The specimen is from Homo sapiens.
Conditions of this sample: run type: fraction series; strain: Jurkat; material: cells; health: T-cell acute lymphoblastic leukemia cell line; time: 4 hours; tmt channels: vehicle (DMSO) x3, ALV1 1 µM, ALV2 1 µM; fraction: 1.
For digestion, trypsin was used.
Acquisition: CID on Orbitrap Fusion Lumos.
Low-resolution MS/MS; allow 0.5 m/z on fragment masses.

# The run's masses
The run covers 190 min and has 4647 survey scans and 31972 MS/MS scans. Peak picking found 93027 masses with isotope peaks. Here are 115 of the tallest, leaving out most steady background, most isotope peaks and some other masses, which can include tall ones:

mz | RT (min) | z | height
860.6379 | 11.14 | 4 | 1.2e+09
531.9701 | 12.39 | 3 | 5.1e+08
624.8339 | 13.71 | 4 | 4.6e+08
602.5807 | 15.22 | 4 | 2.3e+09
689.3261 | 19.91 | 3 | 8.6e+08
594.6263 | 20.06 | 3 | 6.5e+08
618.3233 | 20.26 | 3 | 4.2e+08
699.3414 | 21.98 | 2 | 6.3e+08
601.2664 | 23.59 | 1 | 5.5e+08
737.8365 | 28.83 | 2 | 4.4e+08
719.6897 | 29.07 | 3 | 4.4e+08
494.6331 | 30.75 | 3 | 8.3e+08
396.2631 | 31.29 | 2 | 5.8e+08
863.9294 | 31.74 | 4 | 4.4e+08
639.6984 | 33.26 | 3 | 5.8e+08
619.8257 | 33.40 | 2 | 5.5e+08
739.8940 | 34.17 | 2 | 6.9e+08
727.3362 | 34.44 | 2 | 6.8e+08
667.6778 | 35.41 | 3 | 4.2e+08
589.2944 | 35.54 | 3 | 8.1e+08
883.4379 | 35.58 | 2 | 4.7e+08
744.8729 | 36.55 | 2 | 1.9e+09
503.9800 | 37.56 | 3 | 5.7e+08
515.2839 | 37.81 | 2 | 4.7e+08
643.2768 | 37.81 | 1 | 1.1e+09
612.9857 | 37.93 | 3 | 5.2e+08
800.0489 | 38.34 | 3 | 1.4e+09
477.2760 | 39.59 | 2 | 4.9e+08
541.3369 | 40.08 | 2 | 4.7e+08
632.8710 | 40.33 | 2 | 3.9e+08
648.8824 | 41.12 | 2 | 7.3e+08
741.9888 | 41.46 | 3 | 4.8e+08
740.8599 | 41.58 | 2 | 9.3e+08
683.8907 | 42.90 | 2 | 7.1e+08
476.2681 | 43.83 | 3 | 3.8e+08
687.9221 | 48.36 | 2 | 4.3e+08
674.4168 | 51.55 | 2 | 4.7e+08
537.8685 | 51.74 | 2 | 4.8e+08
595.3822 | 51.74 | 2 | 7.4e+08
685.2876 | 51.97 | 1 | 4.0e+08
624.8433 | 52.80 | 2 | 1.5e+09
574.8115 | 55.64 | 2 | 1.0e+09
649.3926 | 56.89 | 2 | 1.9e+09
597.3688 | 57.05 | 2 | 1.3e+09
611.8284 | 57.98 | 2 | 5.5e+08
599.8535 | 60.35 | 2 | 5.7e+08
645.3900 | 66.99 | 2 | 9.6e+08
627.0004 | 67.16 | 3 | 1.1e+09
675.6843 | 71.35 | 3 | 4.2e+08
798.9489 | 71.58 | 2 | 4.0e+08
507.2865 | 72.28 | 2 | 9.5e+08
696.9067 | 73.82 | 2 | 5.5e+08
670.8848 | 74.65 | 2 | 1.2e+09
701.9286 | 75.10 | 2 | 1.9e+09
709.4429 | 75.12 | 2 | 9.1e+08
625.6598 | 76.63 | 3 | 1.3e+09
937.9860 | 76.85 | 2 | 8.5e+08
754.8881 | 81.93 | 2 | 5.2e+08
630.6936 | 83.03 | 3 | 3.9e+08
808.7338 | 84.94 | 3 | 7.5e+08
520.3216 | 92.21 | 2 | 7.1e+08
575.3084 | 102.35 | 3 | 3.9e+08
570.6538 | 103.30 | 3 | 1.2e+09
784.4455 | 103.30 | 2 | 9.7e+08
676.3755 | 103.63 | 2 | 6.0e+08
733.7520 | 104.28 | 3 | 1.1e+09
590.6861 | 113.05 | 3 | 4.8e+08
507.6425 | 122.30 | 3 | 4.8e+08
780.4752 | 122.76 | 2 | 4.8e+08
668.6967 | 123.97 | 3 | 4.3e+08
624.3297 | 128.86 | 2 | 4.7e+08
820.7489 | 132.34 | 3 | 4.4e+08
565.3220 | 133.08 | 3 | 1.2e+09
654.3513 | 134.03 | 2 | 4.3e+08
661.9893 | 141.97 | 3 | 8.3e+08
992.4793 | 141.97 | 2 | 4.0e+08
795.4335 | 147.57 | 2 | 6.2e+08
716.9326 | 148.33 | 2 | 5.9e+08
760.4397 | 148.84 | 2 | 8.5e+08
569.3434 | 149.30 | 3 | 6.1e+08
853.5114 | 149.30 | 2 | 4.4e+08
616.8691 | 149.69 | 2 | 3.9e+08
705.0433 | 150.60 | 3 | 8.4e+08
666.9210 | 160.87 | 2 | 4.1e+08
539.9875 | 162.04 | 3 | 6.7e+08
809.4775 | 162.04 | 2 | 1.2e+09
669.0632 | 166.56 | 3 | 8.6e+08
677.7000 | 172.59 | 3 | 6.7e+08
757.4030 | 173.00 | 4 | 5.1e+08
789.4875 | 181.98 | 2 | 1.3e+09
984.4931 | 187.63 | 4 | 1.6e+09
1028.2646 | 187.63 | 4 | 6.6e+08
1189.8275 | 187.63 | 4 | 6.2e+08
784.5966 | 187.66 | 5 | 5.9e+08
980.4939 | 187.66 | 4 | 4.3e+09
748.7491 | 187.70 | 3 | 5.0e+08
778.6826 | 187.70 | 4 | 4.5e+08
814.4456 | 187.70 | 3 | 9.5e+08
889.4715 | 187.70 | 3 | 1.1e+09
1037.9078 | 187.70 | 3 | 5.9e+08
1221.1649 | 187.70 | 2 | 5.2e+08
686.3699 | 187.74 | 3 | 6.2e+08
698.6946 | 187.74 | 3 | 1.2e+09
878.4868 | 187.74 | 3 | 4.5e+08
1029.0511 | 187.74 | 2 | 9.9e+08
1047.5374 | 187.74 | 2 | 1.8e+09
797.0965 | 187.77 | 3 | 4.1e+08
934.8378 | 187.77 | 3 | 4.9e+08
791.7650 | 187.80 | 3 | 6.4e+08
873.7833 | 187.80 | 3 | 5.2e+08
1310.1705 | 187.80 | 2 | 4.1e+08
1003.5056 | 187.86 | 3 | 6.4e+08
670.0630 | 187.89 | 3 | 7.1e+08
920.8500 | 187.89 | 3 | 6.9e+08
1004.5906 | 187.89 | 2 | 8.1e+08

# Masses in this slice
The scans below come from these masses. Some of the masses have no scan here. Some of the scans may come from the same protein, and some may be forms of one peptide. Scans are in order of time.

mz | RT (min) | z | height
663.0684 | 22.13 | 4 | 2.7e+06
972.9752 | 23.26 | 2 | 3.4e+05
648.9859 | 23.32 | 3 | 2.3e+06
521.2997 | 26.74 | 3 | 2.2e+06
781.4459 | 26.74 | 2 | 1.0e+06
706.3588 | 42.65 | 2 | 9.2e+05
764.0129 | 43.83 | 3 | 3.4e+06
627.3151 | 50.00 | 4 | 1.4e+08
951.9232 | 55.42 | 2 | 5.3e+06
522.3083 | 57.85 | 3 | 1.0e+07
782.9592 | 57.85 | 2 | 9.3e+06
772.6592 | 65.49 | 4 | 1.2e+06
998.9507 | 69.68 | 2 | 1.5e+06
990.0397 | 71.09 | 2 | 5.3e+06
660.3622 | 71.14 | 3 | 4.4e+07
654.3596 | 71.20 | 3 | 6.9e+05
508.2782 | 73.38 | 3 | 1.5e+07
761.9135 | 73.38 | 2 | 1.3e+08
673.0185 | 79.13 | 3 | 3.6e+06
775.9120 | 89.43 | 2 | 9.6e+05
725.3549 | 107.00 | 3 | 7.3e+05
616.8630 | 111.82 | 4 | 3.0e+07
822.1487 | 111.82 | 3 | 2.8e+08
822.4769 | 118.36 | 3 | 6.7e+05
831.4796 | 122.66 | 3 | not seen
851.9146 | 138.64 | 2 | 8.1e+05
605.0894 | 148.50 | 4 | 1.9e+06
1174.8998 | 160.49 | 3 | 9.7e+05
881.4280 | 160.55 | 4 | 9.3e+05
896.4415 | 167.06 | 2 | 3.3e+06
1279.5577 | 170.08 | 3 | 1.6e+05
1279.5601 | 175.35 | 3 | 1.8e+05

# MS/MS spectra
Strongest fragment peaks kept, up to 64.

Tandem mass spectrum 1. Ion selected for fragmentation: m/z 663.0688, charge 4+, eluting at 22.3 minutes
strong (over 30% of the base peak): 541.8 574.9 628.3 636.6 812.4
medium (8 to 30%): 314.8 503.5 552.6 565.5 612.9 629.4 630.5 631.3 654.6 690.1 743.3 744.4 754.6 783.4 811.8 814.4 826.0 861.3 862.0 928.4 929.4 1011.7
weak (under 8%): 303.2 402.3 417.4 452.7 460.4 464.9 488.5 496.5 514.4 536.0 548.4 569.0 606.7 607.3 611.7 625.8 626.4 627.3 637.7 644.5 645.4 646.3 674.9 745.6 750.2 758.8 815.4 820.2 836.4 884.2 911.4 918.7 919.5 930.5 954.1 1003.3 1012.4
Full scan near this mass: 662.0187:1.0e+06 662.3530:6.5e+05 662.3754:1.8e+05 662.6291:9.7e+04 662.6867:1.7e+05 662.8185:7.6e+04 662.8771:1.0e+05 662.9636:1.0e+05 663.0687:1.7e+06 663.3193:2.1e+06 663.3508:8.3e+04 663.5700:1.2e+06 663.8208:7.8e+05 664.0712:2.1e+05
Ions assigned:
303.2: y2
402.3: y3
628.3: y5
314.8: y5 2+
743.3: y6
814.4: y7
928.4: y8
552.6: b8 2+
690.1: b10 2+
754.6: b11 2+
503.5: b11 3+
811.8: b12 2+
541.8: b12 3+
861.3: b13 2+
574.9: b13 3+
612.9: b14 3+
954.1: b15 2+
1011.7: b16 2+
826.0: b20 3+
911.4: y8-NH3
636.6: y11 2+ or b15 3+
629.4: y5 13C
744.4: y6 13C
929.4: y8 13C
Candidates, best first:
1. [+229.1629]-EHHAEAAQFQEDVNADPEVQR: confident

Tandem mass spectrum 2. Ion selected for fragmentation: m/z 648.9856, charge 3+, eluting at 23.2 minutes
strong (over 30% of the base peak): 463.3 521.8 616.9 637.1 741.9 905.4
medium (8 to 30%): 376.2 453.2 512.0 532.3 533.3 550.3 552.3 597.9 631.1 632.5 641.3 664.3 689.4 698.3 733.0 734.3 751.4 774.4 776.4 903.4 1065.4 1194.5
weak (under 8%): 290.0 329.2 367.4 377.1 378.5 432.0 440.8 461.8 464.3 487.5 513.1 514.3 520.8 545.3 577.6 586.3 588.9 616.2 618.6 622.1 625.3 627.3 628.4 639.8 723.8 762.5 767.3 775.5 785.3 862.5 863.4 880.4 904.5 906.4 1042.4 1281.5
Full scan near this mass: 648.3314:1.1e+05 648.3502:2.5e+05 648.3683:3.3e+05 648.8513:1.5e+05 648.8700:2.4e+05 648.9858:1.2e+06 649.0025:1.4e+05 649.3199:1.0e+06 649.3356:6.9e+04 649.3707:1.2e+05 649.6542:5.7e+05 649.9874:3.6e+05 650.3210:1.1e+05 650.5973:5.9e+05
Ions assigned:
463.3: y2
550.3: y3
664.3: y4
751.4: y5
880.4: y6
440.8: y6 2+
520.8: y7 2+
586.3: y8 2+
329.2: b1
545.3: b3
774.4: b5
905.4: b6
453.2: b6 2+
1065.4: b7
1194.5: b8
597.9: b8 2+
1281.5: b9
698.3: b10 2+
741.9: b11 2+
785.3: b12 2+
532.3: y3-H2O
734.3: y5-NH3
632.5: b9-H2O 2+
689.4: b10-H2O 2+
733.0: b11-H2O 2+
776.4: b12-H2O 2+
376.2: y1 or y5 2+
533.3: b7 2+ or y3-NH3
641.3: b9 2+ or y9-H2O 2+
464.3: y2 13C
775.5: b5 13C
906.4: b6 13C
Candidates, best first:
1. [+229.1629]-VSETQMC[+57.0215]ESNSSK[+229.1629]: confident

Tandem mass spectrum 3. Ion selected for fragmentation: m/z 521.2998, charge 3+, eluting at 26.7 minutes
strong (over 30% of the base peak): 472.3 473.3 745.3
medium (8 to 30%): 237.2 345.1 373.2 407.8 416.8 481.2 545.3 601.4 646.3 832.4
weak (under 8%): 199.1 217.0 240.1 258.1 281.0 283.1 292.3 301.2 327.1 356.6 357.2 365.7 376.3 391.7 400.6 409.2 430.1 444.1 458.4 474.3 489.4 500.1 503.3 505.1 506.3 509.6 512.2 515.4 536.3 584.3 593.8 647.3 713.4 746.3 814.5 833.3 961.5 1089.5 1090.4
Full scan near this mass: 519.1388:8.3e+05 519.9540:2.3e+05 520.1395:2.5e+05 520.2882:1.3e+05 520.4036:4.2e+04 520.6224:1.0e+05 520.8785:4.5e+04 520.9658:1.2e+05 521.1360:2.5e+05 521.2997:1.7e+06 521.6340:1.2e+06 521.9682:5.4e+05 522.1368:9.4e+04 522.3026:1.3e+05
Ions assigned:
376.3: y1
473.3: y2
237.2: y2 2+
601.4: y3
301.2: y3 2+
365.7: y4 2+
409.2: y5 2+
646.3: b4
745.3: b5
373.2: b5 2+
832.4: b6
416.8: b6 2+
961.5: b7
481.2: b7 2+
1089.5: b8
545.3: b8 2+
584.3: y3-NH3
814.5: b6-H2O
407.8: b6-H2O 2+
472.3: b7-H2O 2+
536.3: b8-H2O 2+
489.4: a3
474.3: y2 13C
647.3: b4 13C
746.3: b5 13C
833.3: b6 13C
1090.4: b8 13C
Candidates, best first:
1. [+229.1629]-TVSEVSEQPK[+229.1629]: confident

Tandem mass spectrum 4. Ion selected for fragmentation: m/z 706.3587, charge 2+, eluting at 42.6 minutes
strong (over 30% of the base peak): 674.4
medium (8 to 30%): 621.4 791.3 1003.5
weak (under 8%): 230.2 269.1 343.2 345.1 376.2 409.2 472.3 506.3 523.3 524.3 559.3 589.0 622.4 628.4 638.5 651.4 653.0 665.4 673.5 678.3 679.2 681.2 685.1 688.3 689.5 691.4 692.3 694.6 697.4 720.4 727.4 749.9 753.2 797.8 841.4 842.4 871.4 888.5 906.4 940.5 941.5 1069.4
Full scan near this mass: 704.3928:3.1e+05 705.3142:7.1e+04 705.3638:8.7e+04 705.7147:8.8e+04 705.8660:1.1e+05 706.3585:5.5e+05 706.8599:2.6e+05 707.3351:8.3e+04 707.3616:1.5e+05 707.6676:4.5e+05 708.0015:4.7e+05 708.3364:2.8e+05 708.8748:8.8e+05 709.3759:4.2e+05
Ions assigned:
409.2: y3
791.3: y7
621.4: b3
720.4: b4
1003.5: b7
697.4: p-H2O 2+
622.4: b3 13C
Candidates, best first:
1. [+229.1629]-LYDVPAN[+0.9840]SM[+15.9949]R: confident

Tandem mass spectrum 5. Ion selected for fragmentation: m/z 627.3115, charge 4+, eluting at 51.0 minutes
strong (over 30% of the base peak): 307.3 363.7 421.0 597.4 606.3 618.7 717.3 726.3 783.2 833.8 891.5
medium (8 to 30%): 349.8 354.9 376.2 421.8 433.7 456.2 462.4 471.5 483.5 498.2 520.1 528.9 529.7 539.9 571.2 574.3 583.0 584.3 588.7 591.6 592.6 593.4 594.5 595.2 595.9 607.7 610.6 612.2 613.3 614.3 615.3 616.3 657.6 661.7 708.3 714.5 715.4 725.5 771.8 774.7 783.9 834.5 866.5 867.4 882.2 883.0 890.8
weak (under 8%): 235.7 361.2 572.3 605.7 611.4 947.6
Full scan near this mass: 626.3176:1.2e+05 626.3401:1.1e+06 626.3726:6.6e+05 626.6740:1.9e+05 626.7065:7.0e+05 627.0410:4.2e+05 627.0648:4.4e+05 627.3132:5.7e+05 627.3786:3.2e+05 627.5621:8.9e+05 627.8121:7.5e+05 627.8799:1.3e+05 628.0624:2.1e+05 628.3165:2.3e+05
Ions assigned:
456.2: y4
571.2: y5
708.3: y6
866.5: y8
433.7: y8 2+
539.9: y10 2+
597.4: y11 2+
661.7: y12 2+
783.2: y14 2+
833.8: y15 2+
947.6: y17 2+
361.2: b1
498.2: b2
613.3: b3
307.3: b3 2+
726.3: b4
363.7: b4 2+
421.0: b5 2+
528.9: b7 2+
771.8: b11 2+
595.2: b3-H2O
890.8: y16 2+ or b14-H2O 2+
572.3: y5 13C
867.4: y8 13C
Candidates, best first:
1. [+229.1629]-MHDLNTDQEN[+0.9840]LVGTHDAPIR: fairly confident
2. [+229.1629]-MHDLN[+0.9840]TDQENLVGTHDAPIR: doubtful
Same sequence; the site is what is uncertain.

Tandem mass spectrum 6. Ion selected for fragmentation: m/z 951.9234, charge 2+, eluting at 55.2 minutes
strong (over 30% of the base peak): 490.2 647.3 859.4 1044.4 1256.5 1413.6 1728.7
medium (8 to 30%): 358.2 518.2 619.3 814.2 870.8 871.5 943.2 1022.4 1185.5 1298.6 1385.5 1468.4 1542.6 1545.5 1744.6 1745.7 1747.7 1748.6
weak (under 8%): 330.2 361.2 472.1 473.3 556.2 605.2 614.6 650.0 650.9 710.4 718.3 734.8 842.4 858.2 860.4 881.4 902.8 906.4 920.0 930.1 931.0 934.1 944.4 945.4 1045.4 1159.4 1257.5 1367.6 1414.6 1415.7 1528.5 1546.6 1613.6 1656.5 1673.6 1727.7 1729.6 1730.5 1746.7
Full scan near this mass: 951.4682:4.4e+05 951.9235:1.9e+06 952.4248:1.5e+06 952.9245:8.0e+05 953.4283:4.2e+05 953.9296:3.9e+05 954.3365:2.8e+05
Ions assigned:
361.2: y3
605.2: y5
718.3: y6
881.4: y7
1044.4: y8
1159.4: y9
1256.5: y10
1385.5: y11
1545.5: y12
358.2: b1
518.2: b2
647.3: b3
859.4: b5
1022.4: b6
1185.5: b7
1298.6: b8
1413.6: b9
1542.6: b10
1613.6: b11
1728.7: b12
472.1: y4-H2O
1367.6: y11-H2O
1528.5: y12-NH3
842.4: b5-NH3
330.2: a1
619.3: a3
490.2: y4 or a2
943.2: p-H2O 2+
860.4: b5 13C
1045.4: y8 13C
1257.5: y10 13C
1414.6: b9 13C
1546.6: y12 13C
1729.6: b12 13C
Candidates, best first:
1. [+229.1629]-QC[+57.0215]EPDYYLDEADR: confident

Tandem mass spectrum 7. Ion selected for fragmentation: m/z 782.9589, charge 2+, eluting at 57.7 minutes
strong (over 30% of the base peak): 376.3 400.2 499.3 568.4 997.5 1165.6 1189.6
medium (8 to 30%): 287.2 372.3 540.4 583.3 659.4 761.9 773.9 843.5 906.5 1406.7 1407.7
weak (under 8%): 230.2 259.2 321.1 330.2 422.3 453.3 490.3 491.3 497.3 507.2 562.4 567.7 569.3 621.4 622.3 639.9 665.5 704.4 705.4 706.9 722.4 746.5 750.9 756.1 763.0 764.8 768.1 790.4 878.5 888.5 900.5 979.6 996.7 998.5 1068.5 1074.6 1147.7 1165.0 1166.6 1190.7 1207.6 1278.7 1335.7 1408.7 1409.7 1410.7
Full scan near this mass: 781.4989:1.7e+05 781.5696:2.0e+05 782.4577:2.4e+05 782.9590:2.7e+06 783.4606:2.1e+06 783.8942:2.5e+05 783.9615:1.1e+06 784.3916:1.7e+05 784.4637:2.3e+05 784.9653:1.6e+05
Ions assigned:
376.3: y1
491.3: y2
562.4: y3
659.4: y4
746.5: y5
843.5: y6
900.5: y7
997.5: y8
499.3: y8 2+
1068.5: y9
1165.6: y10
583.3: y10 2+
1278.7: y11
639.9: y11 2+
287.2: b1
400.2: b2
497.3: b3
568.4: b4
722.4: b6
906.5: b8
1074.6: b10
1189.6: b11
979.6: y8-H2O
1147.7: y10-H2O
704.4: b6-H2O
888.5: b8-H2O
259.2: a1
372.3: a2
540.4: a4
773.9: p-H2O 2+
569.3: b4 13C
998.5: y8 13C
1166.6: y10 13C
1190.7: b11 13C
Candidates, best first:
1. [+229.1629]-GLPAPGPSPADK[+229.1629]: confident

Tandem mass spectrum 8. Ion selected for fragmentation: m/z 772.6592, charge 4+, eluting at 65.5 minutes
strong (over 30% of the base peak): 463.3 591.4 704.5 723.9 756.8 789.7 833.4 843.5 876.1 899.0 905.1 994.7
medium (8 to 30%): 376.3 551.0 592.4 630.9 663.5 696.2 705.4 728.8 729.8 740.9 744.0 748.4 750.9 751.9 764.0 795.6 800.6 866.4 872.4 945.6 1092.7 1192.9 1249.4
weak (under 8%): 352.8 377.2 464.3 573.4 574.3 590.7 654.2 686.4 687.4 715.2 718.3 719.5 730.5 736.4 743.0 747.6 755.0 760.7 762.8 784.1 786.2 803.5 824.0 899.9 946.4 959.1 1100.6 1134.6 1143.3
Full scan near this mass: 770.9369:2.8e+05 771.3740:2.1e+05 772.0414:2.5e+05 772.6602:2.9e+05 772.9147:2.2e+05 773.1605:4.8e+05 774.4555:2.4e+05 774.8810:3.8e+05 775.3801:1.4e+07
Ions assigned:
376.3: y1
463.3: y2
591.4: y3
704.5: y4
352.8: y4 2+
803.5: y5
1100.6: y8
551.0: y8 2+
959.1: b14 2+
994.7: b15 2+
1092.7: b17 2+
728.8: b17 3+
1143.3: b18 2+
1192.9: b19 2+
795.6: b19 3+
1249.4: b20 2+
833.4: b20 3+
876.1: b21 3+
905.1: b22 3+
573.4: y3-H2O
574.3: y3-NH3
686.4: y4-H2O
800.6: b20-H3PO4 3+
843.5: b21-H3PO4 3+
872.4: b22-H3PO4 3+
630.9: b15-H3PO4 3+ or y15-H2O 3+
748.4: p-H3PO4 4+
377.2: y1 13C
464.3: y2 13C
705.4: y4 13C
Candidates, best first:
1. [+229.1629]-IPQNPS[+79.9663]PHTHQQQNAPVTVIQSK[+229.1629]: leaning

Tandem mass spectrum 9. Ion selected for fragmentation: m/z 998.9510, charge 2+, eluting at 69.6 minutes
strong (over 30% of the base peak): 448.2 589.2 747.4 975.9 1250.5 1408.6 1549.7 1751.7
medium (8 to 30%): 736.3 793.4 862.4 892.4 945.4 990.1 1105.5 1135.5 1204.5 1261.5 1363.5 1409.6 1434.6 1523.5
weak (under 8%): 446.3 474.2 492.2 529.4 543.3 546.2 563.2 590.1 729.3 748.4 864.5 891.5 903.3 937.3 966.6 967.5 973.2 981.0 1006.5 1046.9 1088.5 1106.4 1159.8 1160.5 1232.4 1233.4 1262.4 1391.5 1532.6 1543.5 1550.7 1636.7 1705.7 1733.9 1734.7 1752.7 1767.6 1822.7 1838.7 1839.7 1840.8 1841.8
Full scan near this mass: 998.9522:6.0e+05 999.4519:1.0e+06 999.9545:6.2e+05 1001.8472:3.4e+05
Ions assigned:
448.2: y4
563.2: y5
747.4: y7
862.4: y8
1105.5: y10
1204.5: y11
1261.5: y12
1408.6: y13
1523.5: y14
474.2: b2
589.2: b3
736.3: b4
793.4: b5
892.4: b6
1006.5: b7
1135.5: b8
1250.5: b9
1363.5: b10
1434.6: b11
1549.7: b12
1636.7: b13
1751.7: b14
1822.7: b15
546.2: y5-NH3
729.3: y7-H2O
1088.5: y10-NH3
1391.5: y13-NH3
1532.6: b12-NH3
446.3: a2
864.5: a6
990.1: p-H2O 2+
590.1: b3 13C
748.4: y7 13C
1106.4: y10 13C
1262.4: y12 13C
1409.6: y13 13C
1550.7: b12 13C
1752.7: b14 13C
Candidates, best first:
1. [+229.1629]-S[+27.9949]EDFGVNEDLADSDAR: fairly confident

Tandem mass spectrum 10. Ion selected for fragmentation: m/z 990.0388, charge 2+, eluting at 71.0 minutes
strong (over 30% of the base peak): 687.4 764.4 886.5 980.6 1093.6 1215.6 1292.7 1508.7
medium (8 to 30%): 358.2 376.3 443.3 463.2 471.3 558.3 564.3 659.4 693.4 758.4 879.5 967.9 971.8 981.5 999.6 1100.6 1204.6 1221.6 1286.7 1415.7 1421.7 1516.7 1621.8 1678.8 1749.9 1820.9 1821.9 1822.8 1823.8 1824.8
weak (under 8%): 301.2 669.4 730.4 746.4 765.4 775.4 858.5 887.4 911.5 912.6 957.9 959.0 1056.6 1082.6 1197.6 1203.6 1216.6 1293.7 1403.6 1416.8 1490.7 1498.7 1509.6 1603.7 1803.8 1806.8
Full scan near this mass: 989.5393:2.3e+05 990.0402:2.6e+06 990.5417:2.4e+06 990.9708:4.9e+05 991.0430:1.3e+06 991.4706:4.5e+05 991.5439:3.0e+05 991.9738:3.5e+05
Ions assigned:
376.3: y1
463.2: y2
564.3: y3
693.4: y4
764.4: y5
879.5: y6
1093.6: y8
1221.6: y9
1292.7: y10
1421.7: y11
1508.7: y12
1621.8: y13
1678.8: y14
301.2: b1
358.2: b2
471.3: b3
558.3: b4
687.4: b5
758.4: b6
886.5: b7
999.6: b8
1100.6: b9
1215.6: b10
1286.7: b11
1415.7: b12
1516.7: b13
1603.7: b14
746.4: y5-H2O
1203.6: y9-H2O
1204.6: y9-NH3
1403.6: y11-H2O
1490.7: y12-H2O
669.4: b5-H2O
1082.6: b9-H2O
1197.6: b10-H2O
1498.7: b13-H2O
443.3: a3
659.4: a5
730.4: a6
858.5: a7
765.4: y5 13C
887.4: b7 13C
1216.6: b10 13C
1293.7: y10 13C
1416.8: b12 13C
1509.6: y12 13C
Candidates, best first:
1. [+229.1629]-AGISEAQLTDAETSK[+229.1629]: confident

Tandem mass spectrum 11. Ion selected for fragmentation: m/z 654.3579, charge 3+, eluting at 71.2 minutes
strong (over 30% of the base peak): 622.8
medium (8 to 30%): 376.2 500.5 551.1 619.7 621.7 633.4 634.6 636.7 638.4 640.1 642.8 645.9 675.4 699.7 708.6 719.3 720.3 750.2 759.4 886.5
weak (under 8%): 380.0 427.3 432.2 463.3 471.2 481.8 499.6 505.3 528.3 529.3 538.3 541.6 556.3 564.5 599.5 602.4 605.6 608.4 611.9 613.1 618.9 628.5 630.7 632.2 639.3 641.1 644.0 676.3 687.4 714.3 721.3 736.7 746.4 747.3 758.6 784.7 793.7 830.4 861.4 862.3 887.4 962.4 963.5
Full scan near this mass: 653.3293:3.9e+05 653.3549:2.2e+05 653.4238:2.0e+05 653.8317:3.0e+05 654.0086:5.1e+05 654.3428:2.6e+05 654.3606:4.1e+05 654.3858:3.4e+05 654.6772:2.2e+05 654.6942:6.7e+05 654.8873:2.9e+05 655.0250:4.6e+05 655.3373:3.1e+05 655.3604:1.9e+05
Ions assigned:
376.2: y1
463.3: y2
675.4: y4
746.4: y5
861.4: y6
962.4: y7
471.2: b3
687.4: b5
886.5: b7
500.5: b8 2+
551.1: b9 2+
708.6: b12 2+
750.2: b13 2+
528.3: y3-H2O
862.3: y6 13C
963.5: y7 13C
Candidates, best first:
1. [+229.1629]-AGISEAQLTDAET[-18.0106]SK[+229.1629]: doubtful
2. [+229.1629]-AGISEAQLTDAE[-18.0106]TSK[+229.1629]: doubtful
Same sequence; the site is what is uncertain.

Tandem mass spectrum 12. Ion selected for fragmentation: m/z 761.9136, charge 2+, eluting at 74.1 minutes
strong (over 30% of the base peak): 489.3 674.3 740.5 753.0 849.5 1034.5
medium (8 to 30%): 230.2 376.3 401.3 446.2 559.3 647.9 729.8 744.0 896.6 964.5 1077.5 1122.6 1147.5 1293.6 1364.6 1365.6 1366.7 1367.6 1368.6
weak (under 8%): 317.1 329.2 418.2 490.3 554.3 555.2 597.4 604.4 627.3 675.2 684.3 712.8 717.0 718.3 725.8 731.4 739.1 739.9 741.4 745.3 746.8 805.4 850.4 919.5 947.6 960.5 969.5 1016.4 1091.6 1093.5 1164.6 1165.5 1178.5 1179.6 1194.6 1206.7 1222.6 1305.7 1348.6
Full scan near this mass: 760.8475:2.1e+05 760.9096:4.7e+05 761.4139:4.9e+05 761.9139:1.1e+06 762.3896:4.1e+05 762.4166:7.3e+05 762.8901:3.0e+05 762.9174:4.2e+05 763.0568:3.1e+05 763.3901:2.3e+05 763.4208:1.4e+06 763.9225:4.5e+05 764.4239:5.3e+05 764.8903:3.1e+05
Ions assigned:
376.3: y1
489.3: y2
604.4: y3
718.3: y4
849.5: y5
964.5: y6
1077.5: y7
1206.7: y8
317.1: b1
446.2: b2
559.3: b3
674.3: b4
805.4: b5
919.5: b6
1034.5: b7
1147.5: b8
1016.4: b7-H2O
418.2: a2
753.0: p-H2O 2+
490.3: y2 13C
675.2: b4 13C
850.4: y5 13C
Candidates, best first:
1. [+229.1629]-SEIDMNDIK[+229.1629]: confident

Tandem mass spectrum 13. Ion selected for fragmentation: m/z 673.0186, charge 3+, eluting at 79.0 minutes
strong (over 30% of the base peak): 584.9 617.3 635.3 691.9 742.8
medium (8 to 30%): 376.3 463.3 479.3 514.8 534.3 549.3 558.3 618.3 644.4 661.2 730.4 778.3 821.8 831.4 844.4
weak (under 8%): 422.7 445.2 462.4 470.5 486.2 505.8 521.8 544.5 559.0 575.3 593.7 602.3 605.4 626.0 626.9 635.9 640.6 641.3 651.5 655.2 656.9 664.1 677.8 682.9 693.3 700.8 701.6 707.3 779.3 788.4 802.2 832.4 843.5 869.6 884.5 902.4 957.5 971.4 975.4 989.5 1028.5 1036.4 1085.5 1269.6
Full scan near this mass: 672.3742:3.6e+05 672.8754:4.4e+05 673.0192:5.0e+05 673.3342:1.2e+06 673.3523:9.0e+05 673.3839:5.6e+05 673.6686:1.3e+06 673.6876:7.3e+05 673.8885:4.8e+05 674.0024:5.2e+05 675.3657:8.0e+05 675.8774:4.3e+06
Ions assigned:
617.3: y5
730.4: y6
831.4: y7
902.4: y8
989.5: y9
445.2: b2
844.4: b6
957.5: b7
479.3: b7 2+
1028.5: b8
514.8: b8 2+
700.8: b12 2+
971.4: y9-H2O
505.8: b8-H2O 2+
549.3: b9-H2O 2+
584.9: b10-H2O 2+
635.3: b11-H2O 2+
691.9: b12-H2O 2+
558.3: b3 or b9 2+
644.4: b11 2+ or a4
778.3: y15-NH3 2+ or y15-H2O 2+
618.3: y5 13C
832.4: y7 13C
Candidates, best first:
1. [+229.1629]-NTLNGDLASATIPEESR: confident

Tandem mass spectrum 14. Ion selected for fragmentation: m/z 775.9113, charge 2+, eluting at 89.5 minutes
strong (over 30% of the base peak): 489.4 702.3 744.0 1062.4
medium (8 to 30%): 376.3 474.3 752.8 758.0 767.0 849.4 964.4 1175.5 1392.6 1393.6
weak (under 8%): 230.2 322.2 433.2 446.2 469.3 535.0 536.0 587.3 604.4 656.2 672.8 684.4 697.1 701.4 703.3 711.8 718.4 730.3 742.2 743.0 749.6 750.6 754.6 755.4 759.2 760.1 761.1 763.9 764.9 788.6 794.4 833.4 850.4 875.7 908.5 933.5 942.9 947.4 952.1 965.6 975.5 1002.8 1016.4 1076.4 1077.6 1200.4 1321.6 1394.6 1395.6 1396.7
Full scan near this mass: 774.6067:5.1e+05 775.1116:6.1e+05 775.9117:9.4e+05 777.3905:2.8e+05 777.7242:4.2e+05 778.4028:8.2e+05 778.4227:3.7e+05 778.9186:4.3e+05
Relative to scan 12, the neutral mass is about 28.00 Da heavier. The peaks in common include that scan's y1, y2, y3, y4, y5, y6 and y7. Shifted by that mass: scan 12's b2 to 474.3, b3 to 587.3, b4 to 702.3, b5 to 833.4, b7 to 1062.4.
Ions assigned:
376.3: y1
489.4: y2
604.4: y3
718.4: y4
849.4: y5
964.4: y6
1077.6: y7
474.3: b2
587.3: b3
702.3: b4
833.4: b5
1062.4: b7
1175.5: b8
701.4: y4-NH3
684.4: b4-H2O
446.2: a2
767.0: p-H2O 2+
703.3: b4 13C
850.4: y5 13C
965.6: y6 13C
Candidates, best first:
1. [+229.1629]-S[+27.9949]EIDMNDIK[+229.1629]: fairly confident

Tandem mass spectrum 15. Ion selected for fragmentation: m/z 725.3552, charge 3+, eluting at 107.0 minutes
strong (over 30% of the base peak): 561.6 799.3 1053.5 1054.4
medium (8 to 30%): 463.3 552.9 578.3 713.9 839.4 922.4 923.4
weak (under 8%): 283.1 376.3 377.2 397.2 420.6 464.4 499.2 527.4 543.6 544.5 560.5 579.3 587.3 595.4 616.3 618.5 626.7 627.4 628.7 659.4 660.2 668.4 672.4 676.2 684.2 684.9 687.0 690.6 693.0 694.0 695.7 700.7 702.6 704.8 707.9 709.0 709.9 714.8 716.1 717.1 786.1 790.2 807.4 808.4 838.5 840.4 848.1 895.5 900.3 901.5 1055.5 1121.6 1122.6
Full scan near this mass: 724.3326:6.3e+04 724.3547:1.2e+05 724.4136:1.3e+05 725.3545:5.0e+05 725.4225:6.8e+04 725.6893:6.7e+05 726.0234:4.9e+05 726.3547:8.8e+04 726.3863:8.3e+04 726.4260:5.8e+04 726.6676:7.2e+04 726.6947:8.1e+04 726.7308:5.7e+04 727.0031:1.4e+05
Ions assigned:
376.3: y1
463.3: y2
578.3: y3
839.4: y5
1121.6: y8
561.6: y8 2+
807.4: b5
922.4: b6
1053.5: b7
668.4: b10 2+
799.3: b12 2+
595.4: b9-H2O 2+
659.4: b10-H2O 2+
377.2: y1 13C
808.4: b5 13C
923.4: b6 13C
Candidates, best first:
1. [+229.1629]-YADDIDMPGQNFDSK[+229.1629]: confident

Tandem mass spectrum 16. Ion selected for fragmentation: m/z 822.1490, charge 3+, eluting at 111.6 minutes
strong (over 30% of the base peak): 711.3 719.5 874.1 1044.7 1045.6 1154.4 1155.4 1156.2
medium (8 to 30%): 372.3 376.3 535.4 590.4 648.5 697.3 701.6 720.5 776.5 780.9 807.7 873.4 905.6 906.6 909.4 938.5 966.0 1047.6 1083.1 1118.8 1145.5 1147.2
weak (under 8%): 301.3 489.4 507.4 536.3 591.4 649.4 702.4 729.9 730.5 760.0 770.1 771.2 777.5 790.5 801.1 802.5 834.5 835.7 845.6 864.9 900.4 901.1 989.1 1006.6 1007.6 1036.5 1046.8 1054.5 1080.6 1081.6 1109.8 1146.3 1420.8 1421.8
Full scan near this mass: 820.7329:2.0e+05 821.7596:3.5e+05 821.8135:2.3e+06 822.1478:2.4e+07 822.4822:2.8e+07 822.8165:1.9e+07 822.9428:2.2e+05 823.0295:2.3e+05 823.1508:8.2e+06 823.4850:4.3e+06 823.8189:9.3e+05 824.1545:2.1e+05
Ions assigned:
376.3: y1
489.4: y2
590.4: y3
719.5: y4
834.5: y5
1044.7: y7
701.6: y8 2+
780.9: y10 2+
909.4: y12 2+
966.0: y13 2+
1047.6: y14 2+
1083.1: y15 2+
301.3: b1
372.3: b2
535.4: b3
648.5: b4
776.5: b5
905.6: b6
1006.6: b7
1420.8: b9
711.3: b9 2+
873.4: b12 2+
938.5: b13 2+
507.4: a3
536.3: b3 13C
591.4: y3 13C
649.4: b4 13C
720.5: y4 13C
777.5: b5 13C
835.7: y5 13C
906.6: b6 13C
1007.6: b7 13C
1421.8: b9 13C
Candidates, best first:
1. [+229.1629]-AAYLQETGK[+229.1629]PLDETLK[+229.1629]: confident

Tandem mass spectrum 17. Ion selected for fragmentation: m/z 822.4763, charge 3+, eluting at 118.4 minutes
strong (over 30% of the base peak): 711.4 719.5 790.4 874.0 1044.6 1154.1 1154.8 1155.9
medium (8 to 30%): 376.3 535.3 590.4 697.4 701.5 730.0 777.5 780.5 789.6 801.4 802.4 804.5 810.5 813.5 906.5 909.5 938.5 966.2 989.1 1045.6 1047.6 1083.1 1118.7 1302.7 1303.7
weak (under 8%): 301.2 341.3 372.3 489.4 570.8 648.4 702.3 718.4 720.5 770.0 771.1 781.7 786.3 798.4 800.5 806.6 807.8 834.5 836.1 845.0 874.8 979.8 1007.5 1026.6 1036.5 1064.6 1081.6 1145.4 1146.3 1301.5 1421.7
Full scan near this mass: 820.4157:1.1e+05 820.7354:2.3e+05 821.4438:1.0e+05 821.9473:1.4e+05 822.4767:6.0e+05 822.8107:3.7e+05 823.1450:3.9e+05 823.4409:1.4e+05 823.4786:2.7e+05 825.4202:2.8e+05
Relative to scan 16, the neutral mass is about 0.98 Da heavier. Recurring here: that scan's y4, y5, y7, y10 2+, y12 2+, y13 2+, y14 2+ and y15 2+.
Ions assigned:
376.3: y1
489.4: y2
590.4: y3
719.5: y4
834.5: y5
1044.6: y7
730.0: y9 2+
780.5: y10 2+
845.0: y11 2+
909.5: y12 2+
966.2: y13 2+
1047.6: y14 2+
1083.1: y15 2+
301.2: b1
372.3: b2
535.3: b3
648.4: b4
777.5: b5
906.5: b6
1007.5: b7
1064.6: b8
1421.7: b9
711.4: b9 2+
874.0: b12 2+
938.5: b13 2+
989.1: b14 2+
1026.6: y7-H2O
836.1: y11-H2O 2+
701.5: y8 2+ or y4-H2O
720.5: y4 13C
Candidates, best first:
1. [+229.1629]-AAYLQ[+0.9840]ETGK[+229.1629]PLDETLK[+229.1629]: confident

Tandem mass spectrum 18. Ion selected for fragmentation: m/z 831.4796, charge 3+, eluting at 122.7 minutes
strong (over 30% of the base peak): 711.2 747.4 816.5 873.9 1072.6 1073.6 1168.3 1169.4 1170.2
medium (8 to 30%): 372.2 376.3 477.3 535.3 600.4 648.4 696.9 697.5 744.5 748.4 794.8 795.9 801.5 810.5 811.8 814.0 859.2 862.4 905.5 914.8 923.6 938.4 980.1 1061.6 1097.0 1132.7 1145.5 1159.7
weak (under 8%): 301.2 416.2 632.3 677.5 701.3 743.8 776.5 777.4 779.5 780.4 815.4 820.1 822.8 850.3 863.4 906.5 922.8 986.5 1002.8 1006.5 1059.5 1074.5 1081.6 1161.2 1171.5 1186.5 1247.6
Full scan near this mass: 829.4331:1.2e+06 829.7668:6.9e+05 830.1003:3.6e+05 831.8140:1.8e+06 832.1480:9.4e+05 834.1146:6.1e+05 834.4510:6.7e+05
Relative to scan 16, this peptide measures about 27.99 Da heavier. Shared peaks include that scan's b4, b5, b6, b7, b9 2+, b12 2+, b13 2+ and y1. Shifted by that mass, divided by the ion's charge: that scan's y4 to 747.4, y5 to 862.4, y7 to 1072.6, y10 2+ to 794.8, y14 2+ to 1061.6.
Ions assigned:
376.3: y1
747.4: y4
862.4: y5
1072.6: y7
794.8: y10 2+
859.2: y11 2+
1061.6: y14 2+
1097.0: y15 2+
301.2: b1
372.2: b2
535.3: b3
648.4: b4
776.5: b5
905.5: b6
1006.5: b7
711.2: b9 2+
873.9: b12 2+
938.4: b13 2+
1002.8: b14 2+
600.4: y3-H2O
748.4: y4 13C
863.4: y5 13C
906.5: b6 13C
Candidates, best first:
1. [+229.1629]-AAYLQETGK[+229.1629]PLDET[+27.9949]LK[+229.1629]: fairly confident

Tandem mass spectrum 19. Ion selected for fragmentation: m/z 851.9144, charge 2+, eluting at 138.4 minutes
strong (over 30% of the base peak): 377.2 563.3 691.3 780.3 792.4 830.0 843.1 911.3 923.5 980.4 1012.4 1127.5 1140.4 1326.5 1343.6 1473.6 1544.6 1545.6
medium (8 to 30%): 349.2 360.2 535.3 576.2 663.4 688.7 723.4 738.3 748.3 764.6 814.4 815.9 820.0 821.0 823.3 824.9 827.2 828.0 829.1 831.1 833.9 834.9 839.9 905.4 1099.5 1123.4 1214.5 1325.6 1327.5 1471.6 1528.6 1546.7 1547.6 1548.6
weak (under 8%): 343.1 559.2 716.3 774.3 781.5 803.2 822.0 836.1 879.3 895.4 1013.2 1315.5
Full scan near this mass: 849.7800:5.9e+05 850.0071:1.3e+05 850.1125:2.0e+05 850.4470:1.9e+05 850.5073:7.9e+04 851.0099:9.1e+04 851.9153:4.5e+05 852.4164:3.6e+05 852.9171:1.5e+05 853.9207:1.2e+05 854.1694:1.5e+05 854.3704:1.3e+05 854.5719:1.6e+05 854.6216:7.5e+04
Ions assigned:
360.2: y3
576.2: y5
723.4: y6
780.3: y7
911.3: y8
1012.4: y9
1140.4: y10
1326.5: y11
377.2: b1
563.3: b2
691.3: b3
792.4: b4
923.5: b5
980.4: b6
1127.5: b7
1214.5: b8
1343.6: b9
1471.6: b10
1528.6: b11
343.1: y3-NH3
559.2: y5-NH3
1123.4: y10-NH3
774.3: b4-H2O
905.4: b5-H2O
1325.6: b9-H2O
349.2: a1
535.3: a2
663.4: a3
895.4: a5
1099.5: a7
1315.5: a9
843.1: p-H2O 2+
781.5: y7 13C
1013.2: y9 13C
1327.5: y11 13C
Candidates, best first:
1. [+229.1629]-FWQTMGFSEQGR: confident

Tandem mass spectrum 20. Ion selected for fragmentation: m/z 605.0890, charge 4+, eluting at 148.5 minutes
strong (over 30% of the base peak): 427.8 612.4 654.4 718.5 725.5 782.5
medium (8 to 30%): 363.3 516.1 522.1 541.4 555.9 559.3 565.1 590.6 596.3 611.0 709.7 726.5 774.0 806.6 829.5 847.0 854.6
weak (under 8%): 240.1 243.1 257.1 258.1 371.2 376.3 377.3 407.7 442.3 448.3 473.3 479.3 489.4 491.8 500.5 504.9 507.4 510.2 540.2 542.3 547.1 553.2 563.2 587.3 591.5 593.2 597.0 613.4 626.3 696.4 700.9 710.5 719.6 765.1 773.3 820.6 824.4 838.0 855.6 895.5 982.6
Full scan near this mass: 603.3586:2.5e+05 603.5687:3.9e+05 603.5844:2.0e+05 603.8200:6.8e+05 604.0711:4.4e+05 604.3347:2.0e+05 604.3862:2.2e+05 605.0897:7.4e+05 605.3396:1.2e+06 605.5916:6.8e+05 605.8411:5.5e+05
Ions assigned:
540.2: y4
824.4: y7
895.5: y8
611.0: y11 2+
654.4: y12 2+
718.5: y13 2+
782.5: y14 2+
522.1: y14 3+
847.0: y15 2+
565.1: y15 3+
442.3: b2
541.4: b3
612.4: b4
725.5: b5
363.3: b5 2+
854.6: b6
427.8: b6 2+
982.6: b7
555.9: b8 2+
806.6: y7-H2O
542.3: b3 13C
613.4: b4 13C
726.5: b5 13C
855.6: b6 13C
Candidates, best first:
1. [+229.1629]-VLVALEQQSPDIAQGVHLDR: confident

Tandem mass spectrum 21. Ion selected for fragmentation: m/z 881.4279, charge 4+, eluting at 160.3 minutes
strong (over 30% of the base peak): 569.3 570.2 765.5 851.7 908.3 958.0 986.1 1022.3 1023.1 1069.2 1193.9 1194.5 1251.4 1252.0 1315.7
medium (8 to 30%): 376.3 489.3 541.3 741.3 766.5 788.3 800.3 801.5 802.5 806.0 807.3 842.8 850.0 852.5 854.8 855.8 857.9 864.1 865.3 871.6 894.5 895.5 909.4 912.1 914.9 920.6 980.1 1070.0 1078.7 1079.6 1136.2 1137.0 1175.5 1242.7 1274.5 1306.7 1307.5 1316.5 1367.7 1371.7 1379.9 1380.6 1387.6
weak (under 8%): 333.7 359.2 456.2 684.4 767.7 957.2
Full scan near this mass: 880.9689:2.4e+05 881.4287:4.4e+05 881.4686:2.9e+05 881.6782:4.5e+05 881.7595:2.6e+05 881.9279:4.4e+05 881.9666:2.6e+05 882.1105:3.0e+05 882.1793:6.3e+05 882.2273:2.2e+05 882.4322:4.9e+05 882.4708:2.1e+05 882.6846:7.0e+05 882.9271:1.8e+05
Ions assigned:
851.7: y15 2+
908.3: y16 2+
957.2: y17 2+
1022.3: y18 2+
1078.7: y19 2+
1136.2: y20 2+
1193.9: y21 2+
1251.4: y22 2+
1379.9: y24 2+
359.2: b1
456.2: b2
569.3: b3
333.7: b4 2+
765.5: b5
894.5: b6
1367.7: b10
684.4: b10 2+
800.3: y7-NH3
541.3: a3 or y5-H2O
570.2: b3 13C
766.5: b5 13C
Candidates, best first:
1. [+229.1629]-EPLPVEQDDDIEVIVDETSDHTEETSPVR: fairly confident

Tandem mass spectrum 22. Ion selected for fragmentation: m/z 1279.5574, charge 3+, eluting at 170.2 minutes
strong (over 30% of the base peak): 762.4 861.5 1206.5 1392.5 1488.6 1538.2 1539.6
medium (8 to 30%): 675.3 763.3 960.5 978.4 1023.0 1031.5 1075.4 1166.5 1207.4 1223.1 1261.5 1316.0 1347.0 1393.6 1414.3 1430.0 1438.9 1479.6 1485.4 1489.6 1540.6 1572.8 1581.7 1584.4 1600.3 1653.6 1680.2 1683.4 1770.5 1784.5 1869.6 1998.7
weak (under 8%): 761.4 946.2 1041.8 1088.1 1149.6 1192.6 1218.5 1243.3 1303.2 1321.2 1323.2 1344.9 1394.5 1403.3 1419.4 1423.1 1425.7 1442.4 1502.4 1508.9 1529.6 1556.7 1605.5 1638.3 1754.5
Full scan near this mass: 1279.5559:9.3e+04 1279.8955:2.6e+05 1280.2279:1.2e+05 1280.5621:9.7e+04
Ions assigned:
675.3: y4
762.4: y5
861.5: y6
960.5: y7
1031.5: y8
1041.8: y17 2+
1149.6: y19 2+
1223.1: y20 2+
1316.0: y21 2+
1075.4: b7
1206.5: b8
1392.5: b9
1539.6: b10
1653.6: b11
1998.7: b14
1403.3: b21 2+
1438.9: b22 2+
1488.6: b23 2+
1538.2: b24 2+
1581.7: b25 2+
1430.0: b22-H2O 2+
1479.6: b23-H2O 2+
1572.8: b25-H2O 2+
763.3: y5 13C
1207.4: b8 13C
1393.6: b9 13C
1540.6: b10 13C
Candidates, best first:
1. [+229.1629]-TLEDEEEMWFNTDEDDM[+15.9949]EDGEAVVSPSDK[+229.1629]: confident

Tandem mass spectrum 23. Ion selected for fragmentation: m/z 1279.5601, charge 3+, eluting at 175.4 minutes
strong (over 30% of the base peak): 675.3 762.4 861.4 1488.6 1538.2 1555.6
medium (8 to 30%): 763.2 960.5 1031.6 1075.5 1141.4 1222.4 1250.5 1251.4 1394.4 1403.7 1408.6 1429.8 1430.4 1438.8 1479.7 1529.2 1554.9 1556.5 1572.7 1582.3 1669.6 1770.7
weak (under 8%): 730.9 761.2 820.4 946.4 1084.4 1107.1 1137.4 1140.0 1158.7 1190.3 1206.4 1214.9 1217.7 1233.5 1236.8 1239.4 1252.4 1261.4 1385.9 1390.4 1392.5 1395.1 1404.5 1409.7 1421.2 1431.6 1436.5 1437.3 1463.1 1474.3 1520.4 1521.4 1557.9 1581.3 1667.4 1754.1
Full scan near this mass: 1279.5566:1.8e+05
The same precursor as scan 22, but 5 min later. A modification may sit on another residue here, which would move the fragments between the two sites. Shared peaks include scan 22's b22 2+, b23 2+, b24 2+, y4, y5, y6, y7 and y8.
Ions assigned:
675.3: y4
762.4: y5
861.4: y6
960.5: y7
1031.6: y8
1217.7: y10
1084.4: y18 2+
1141.4: y19 2+
1214.9: y20 2+
946.4: b6
1075.5: b7
1222.4: b8
1408.6: b9
1555.6: b10
1669.6: b11
1770.7: b12
1403.7: b21 2+
1438.8: b22 2+
1488.6: b23 2+
1538.2: b24 2+
1390.4: b9-H2O
1394.4: b21-H2O 2+
1479.7: b23-H2O 2+
1529.2: b24-H2O 2+
1572.7: b25-H2O 2+
763.2: y5 13C
1409.7: b9 13C
1556.5: b10 13C
Candidates, best first:
1. [+229.1629]-TLEDEEEM[+15.9949]WFNTDEDDMEDGEAVVSPSDK[+229.1629]: confident

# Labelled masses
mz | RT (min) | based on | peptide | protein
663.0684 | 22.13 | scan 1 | [+229.1629]-EHHAEAAQFQEDVNADPEVQR | TSEN54
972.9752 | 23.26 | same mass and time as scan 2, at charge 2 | [+229.1629]-VSETQMC[+57.0215]ESNSSK[+229.1629] | GPATCH8
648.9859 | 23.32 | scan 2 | [+229.1629]-VSETQMC[+57.0215]ESNSSK[+229.1629] | GPATCH8
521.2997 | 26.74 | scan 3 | [+229.1629]-TVSEVSEQPK[+229.1629] | GPATCH8
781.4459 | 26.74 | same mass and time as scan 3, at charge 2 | [+229.1629]-TVSEVSEQPK[+229.1629] | GPATCH8
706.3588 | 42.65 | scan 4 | [+229.1629]-LYDVPAN[+0.9840]SM[+15.9949]R | BUB3
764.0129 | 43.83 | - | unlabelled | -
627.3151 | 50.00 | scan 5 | [+229.1629]-MHDLNTDQEN[+0.9840]LVGTHDAPIR (site uncertain) | BUB3
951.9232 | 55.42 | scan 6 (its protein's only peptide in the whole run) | [+229.1629]-QC[+57.0215]EPDYYLDEADR | TNFRSF8 (rests on one peptide)
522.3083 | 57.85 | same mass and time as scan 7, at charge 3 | [+229.1629]-GLPAPGPSPADK[+229.1629] | WAS
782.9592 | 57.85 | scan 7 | [+229.1629]-GLPAPGPSPADK[+229.1629] | WAS
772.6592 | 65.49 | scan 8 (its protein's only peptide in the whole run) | [+229.1629]-IPQNPS[+79.9663]PHTHQQQNAPVTVIQSK[+229.1629] (uncertain) | ARID2, if the peptide is right (rests on one peptide)
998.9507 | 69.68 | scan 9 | [+229.1629]-S[+27.9949]EDFGVNEDLADSDAR | ANXA1
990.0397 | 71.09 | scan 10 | [+229.1629]-AGISEAQLTDAETSK[+229.1629] | WAS
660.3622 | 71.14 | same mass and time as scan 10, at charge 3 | [+229.1629]-AGISEAQLTDAETSK[+229.1629] | WAS
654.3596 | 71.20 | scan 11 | [+229.1629]-AGISEAQLTDAET[-18.0106]SK[+229.1629] (only a guess) | WAS, if the peptide is right
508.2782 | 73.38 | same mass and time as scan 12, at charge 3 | [+229.1629]-SEIDMNDIK[+229.1629] | ANXA1
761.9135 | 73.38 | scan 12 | [+229.1629]-SEIDMNDIK[+229.1629] | ANXA1
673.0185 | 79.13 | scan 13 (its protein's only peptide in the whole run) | [+229.1629]-NTLNGDLASATIPEESR | PLEKHA3 (rests on one peptide)
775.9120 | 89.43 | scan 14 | [+229.1629]-S[+27.9949]EIDMNDIK[+229.1629] | ANXA1
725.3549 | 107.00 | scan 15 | [+229.1629]-YADDIDMPGQNFDSK[+229.1629] | SLU7
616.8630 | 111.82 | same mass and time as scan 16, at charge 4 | [+229.1629]-AAYLQETGK[+229.1629]PLDETLK[+229.1629] | ANXA1
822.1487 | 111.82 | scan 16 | [+229.1629]-AAYLQETGK[+229.1629]PLDETLK[+229.1629] | ANXA1
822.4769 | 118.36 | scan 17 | [+229.1629]-AAYLQ[+0.9840]ETGK[+229.1629]PLDETLK[+229.1629] | ANXA1
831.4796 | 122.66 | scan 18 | [+229.1629]-AAYLQETGK[+229.1629]PLDET[+27.9949]LK[+229.1629] | ANXA1
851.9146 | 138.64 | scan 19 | [+229.1629]-FWQTMGFSEQGR | TSEN54
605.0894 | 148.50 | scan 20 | [+229.1629]-VLVALEQQSPDIAQGVHLDR | MAT2A
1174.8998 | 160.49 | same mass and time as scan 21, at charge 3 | [+229.1629]-EPLPVEQDDDIEVIVDETSDHTEETSPVR | ATG16L1
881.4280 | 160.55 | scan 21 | [+229.1629]-EPLPVEQDDDIEVIVDETSDHTEETSPVR | ATG16L1
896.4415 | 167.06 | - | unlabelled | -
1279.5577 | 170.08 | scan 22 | [+229.1629]-TLEDEEEMWFNTDEDDM[+15.9949]EDGEAVVSPSDK[+229.1629] | PPP4R3A
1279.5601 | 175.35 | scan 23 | [+229.1629]-TLEDEEEM[+15.9949]WFNTDEDDMEDGEAVVSPSDK[+229.1629] | PPP4R3A

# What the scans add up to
- Scans 1 and 19: 2 peptides of tRNA-splicing endonuclease subunit Sen54 (TSEN54, Q7Z6J9). These scans cover residues 98-109 and 354-374 of its 526 residues.
- Scans 2 and 3: 2 peptides of G patch domain-containing protein 8 (GPATCH8, Q9UKJ3). These scans cover residues 457-466 and 502-514 of its 1502 residues.
- Scans 4 and 5: 2 peptides of Mitotic checkpoint protein BUB3 (BUB3, O43684). These scans cover residues 41-50 and 81-100 of its 328 residues.
- Scans 7 and 10: 2 peptides of Actin nucleation-promoting factor WAS (WAS, P42768). These scans cover residues 214-225 and 274-288 of its 502 residues. Scan 11 may belong here too.
- Scans 9, 12, 14, 16, 17 and 18: 3 peptides of Annexin A1 (ANXA1, P04083). These scans cover residues 82-97, 189-204 and 304-312 of its 346 residues.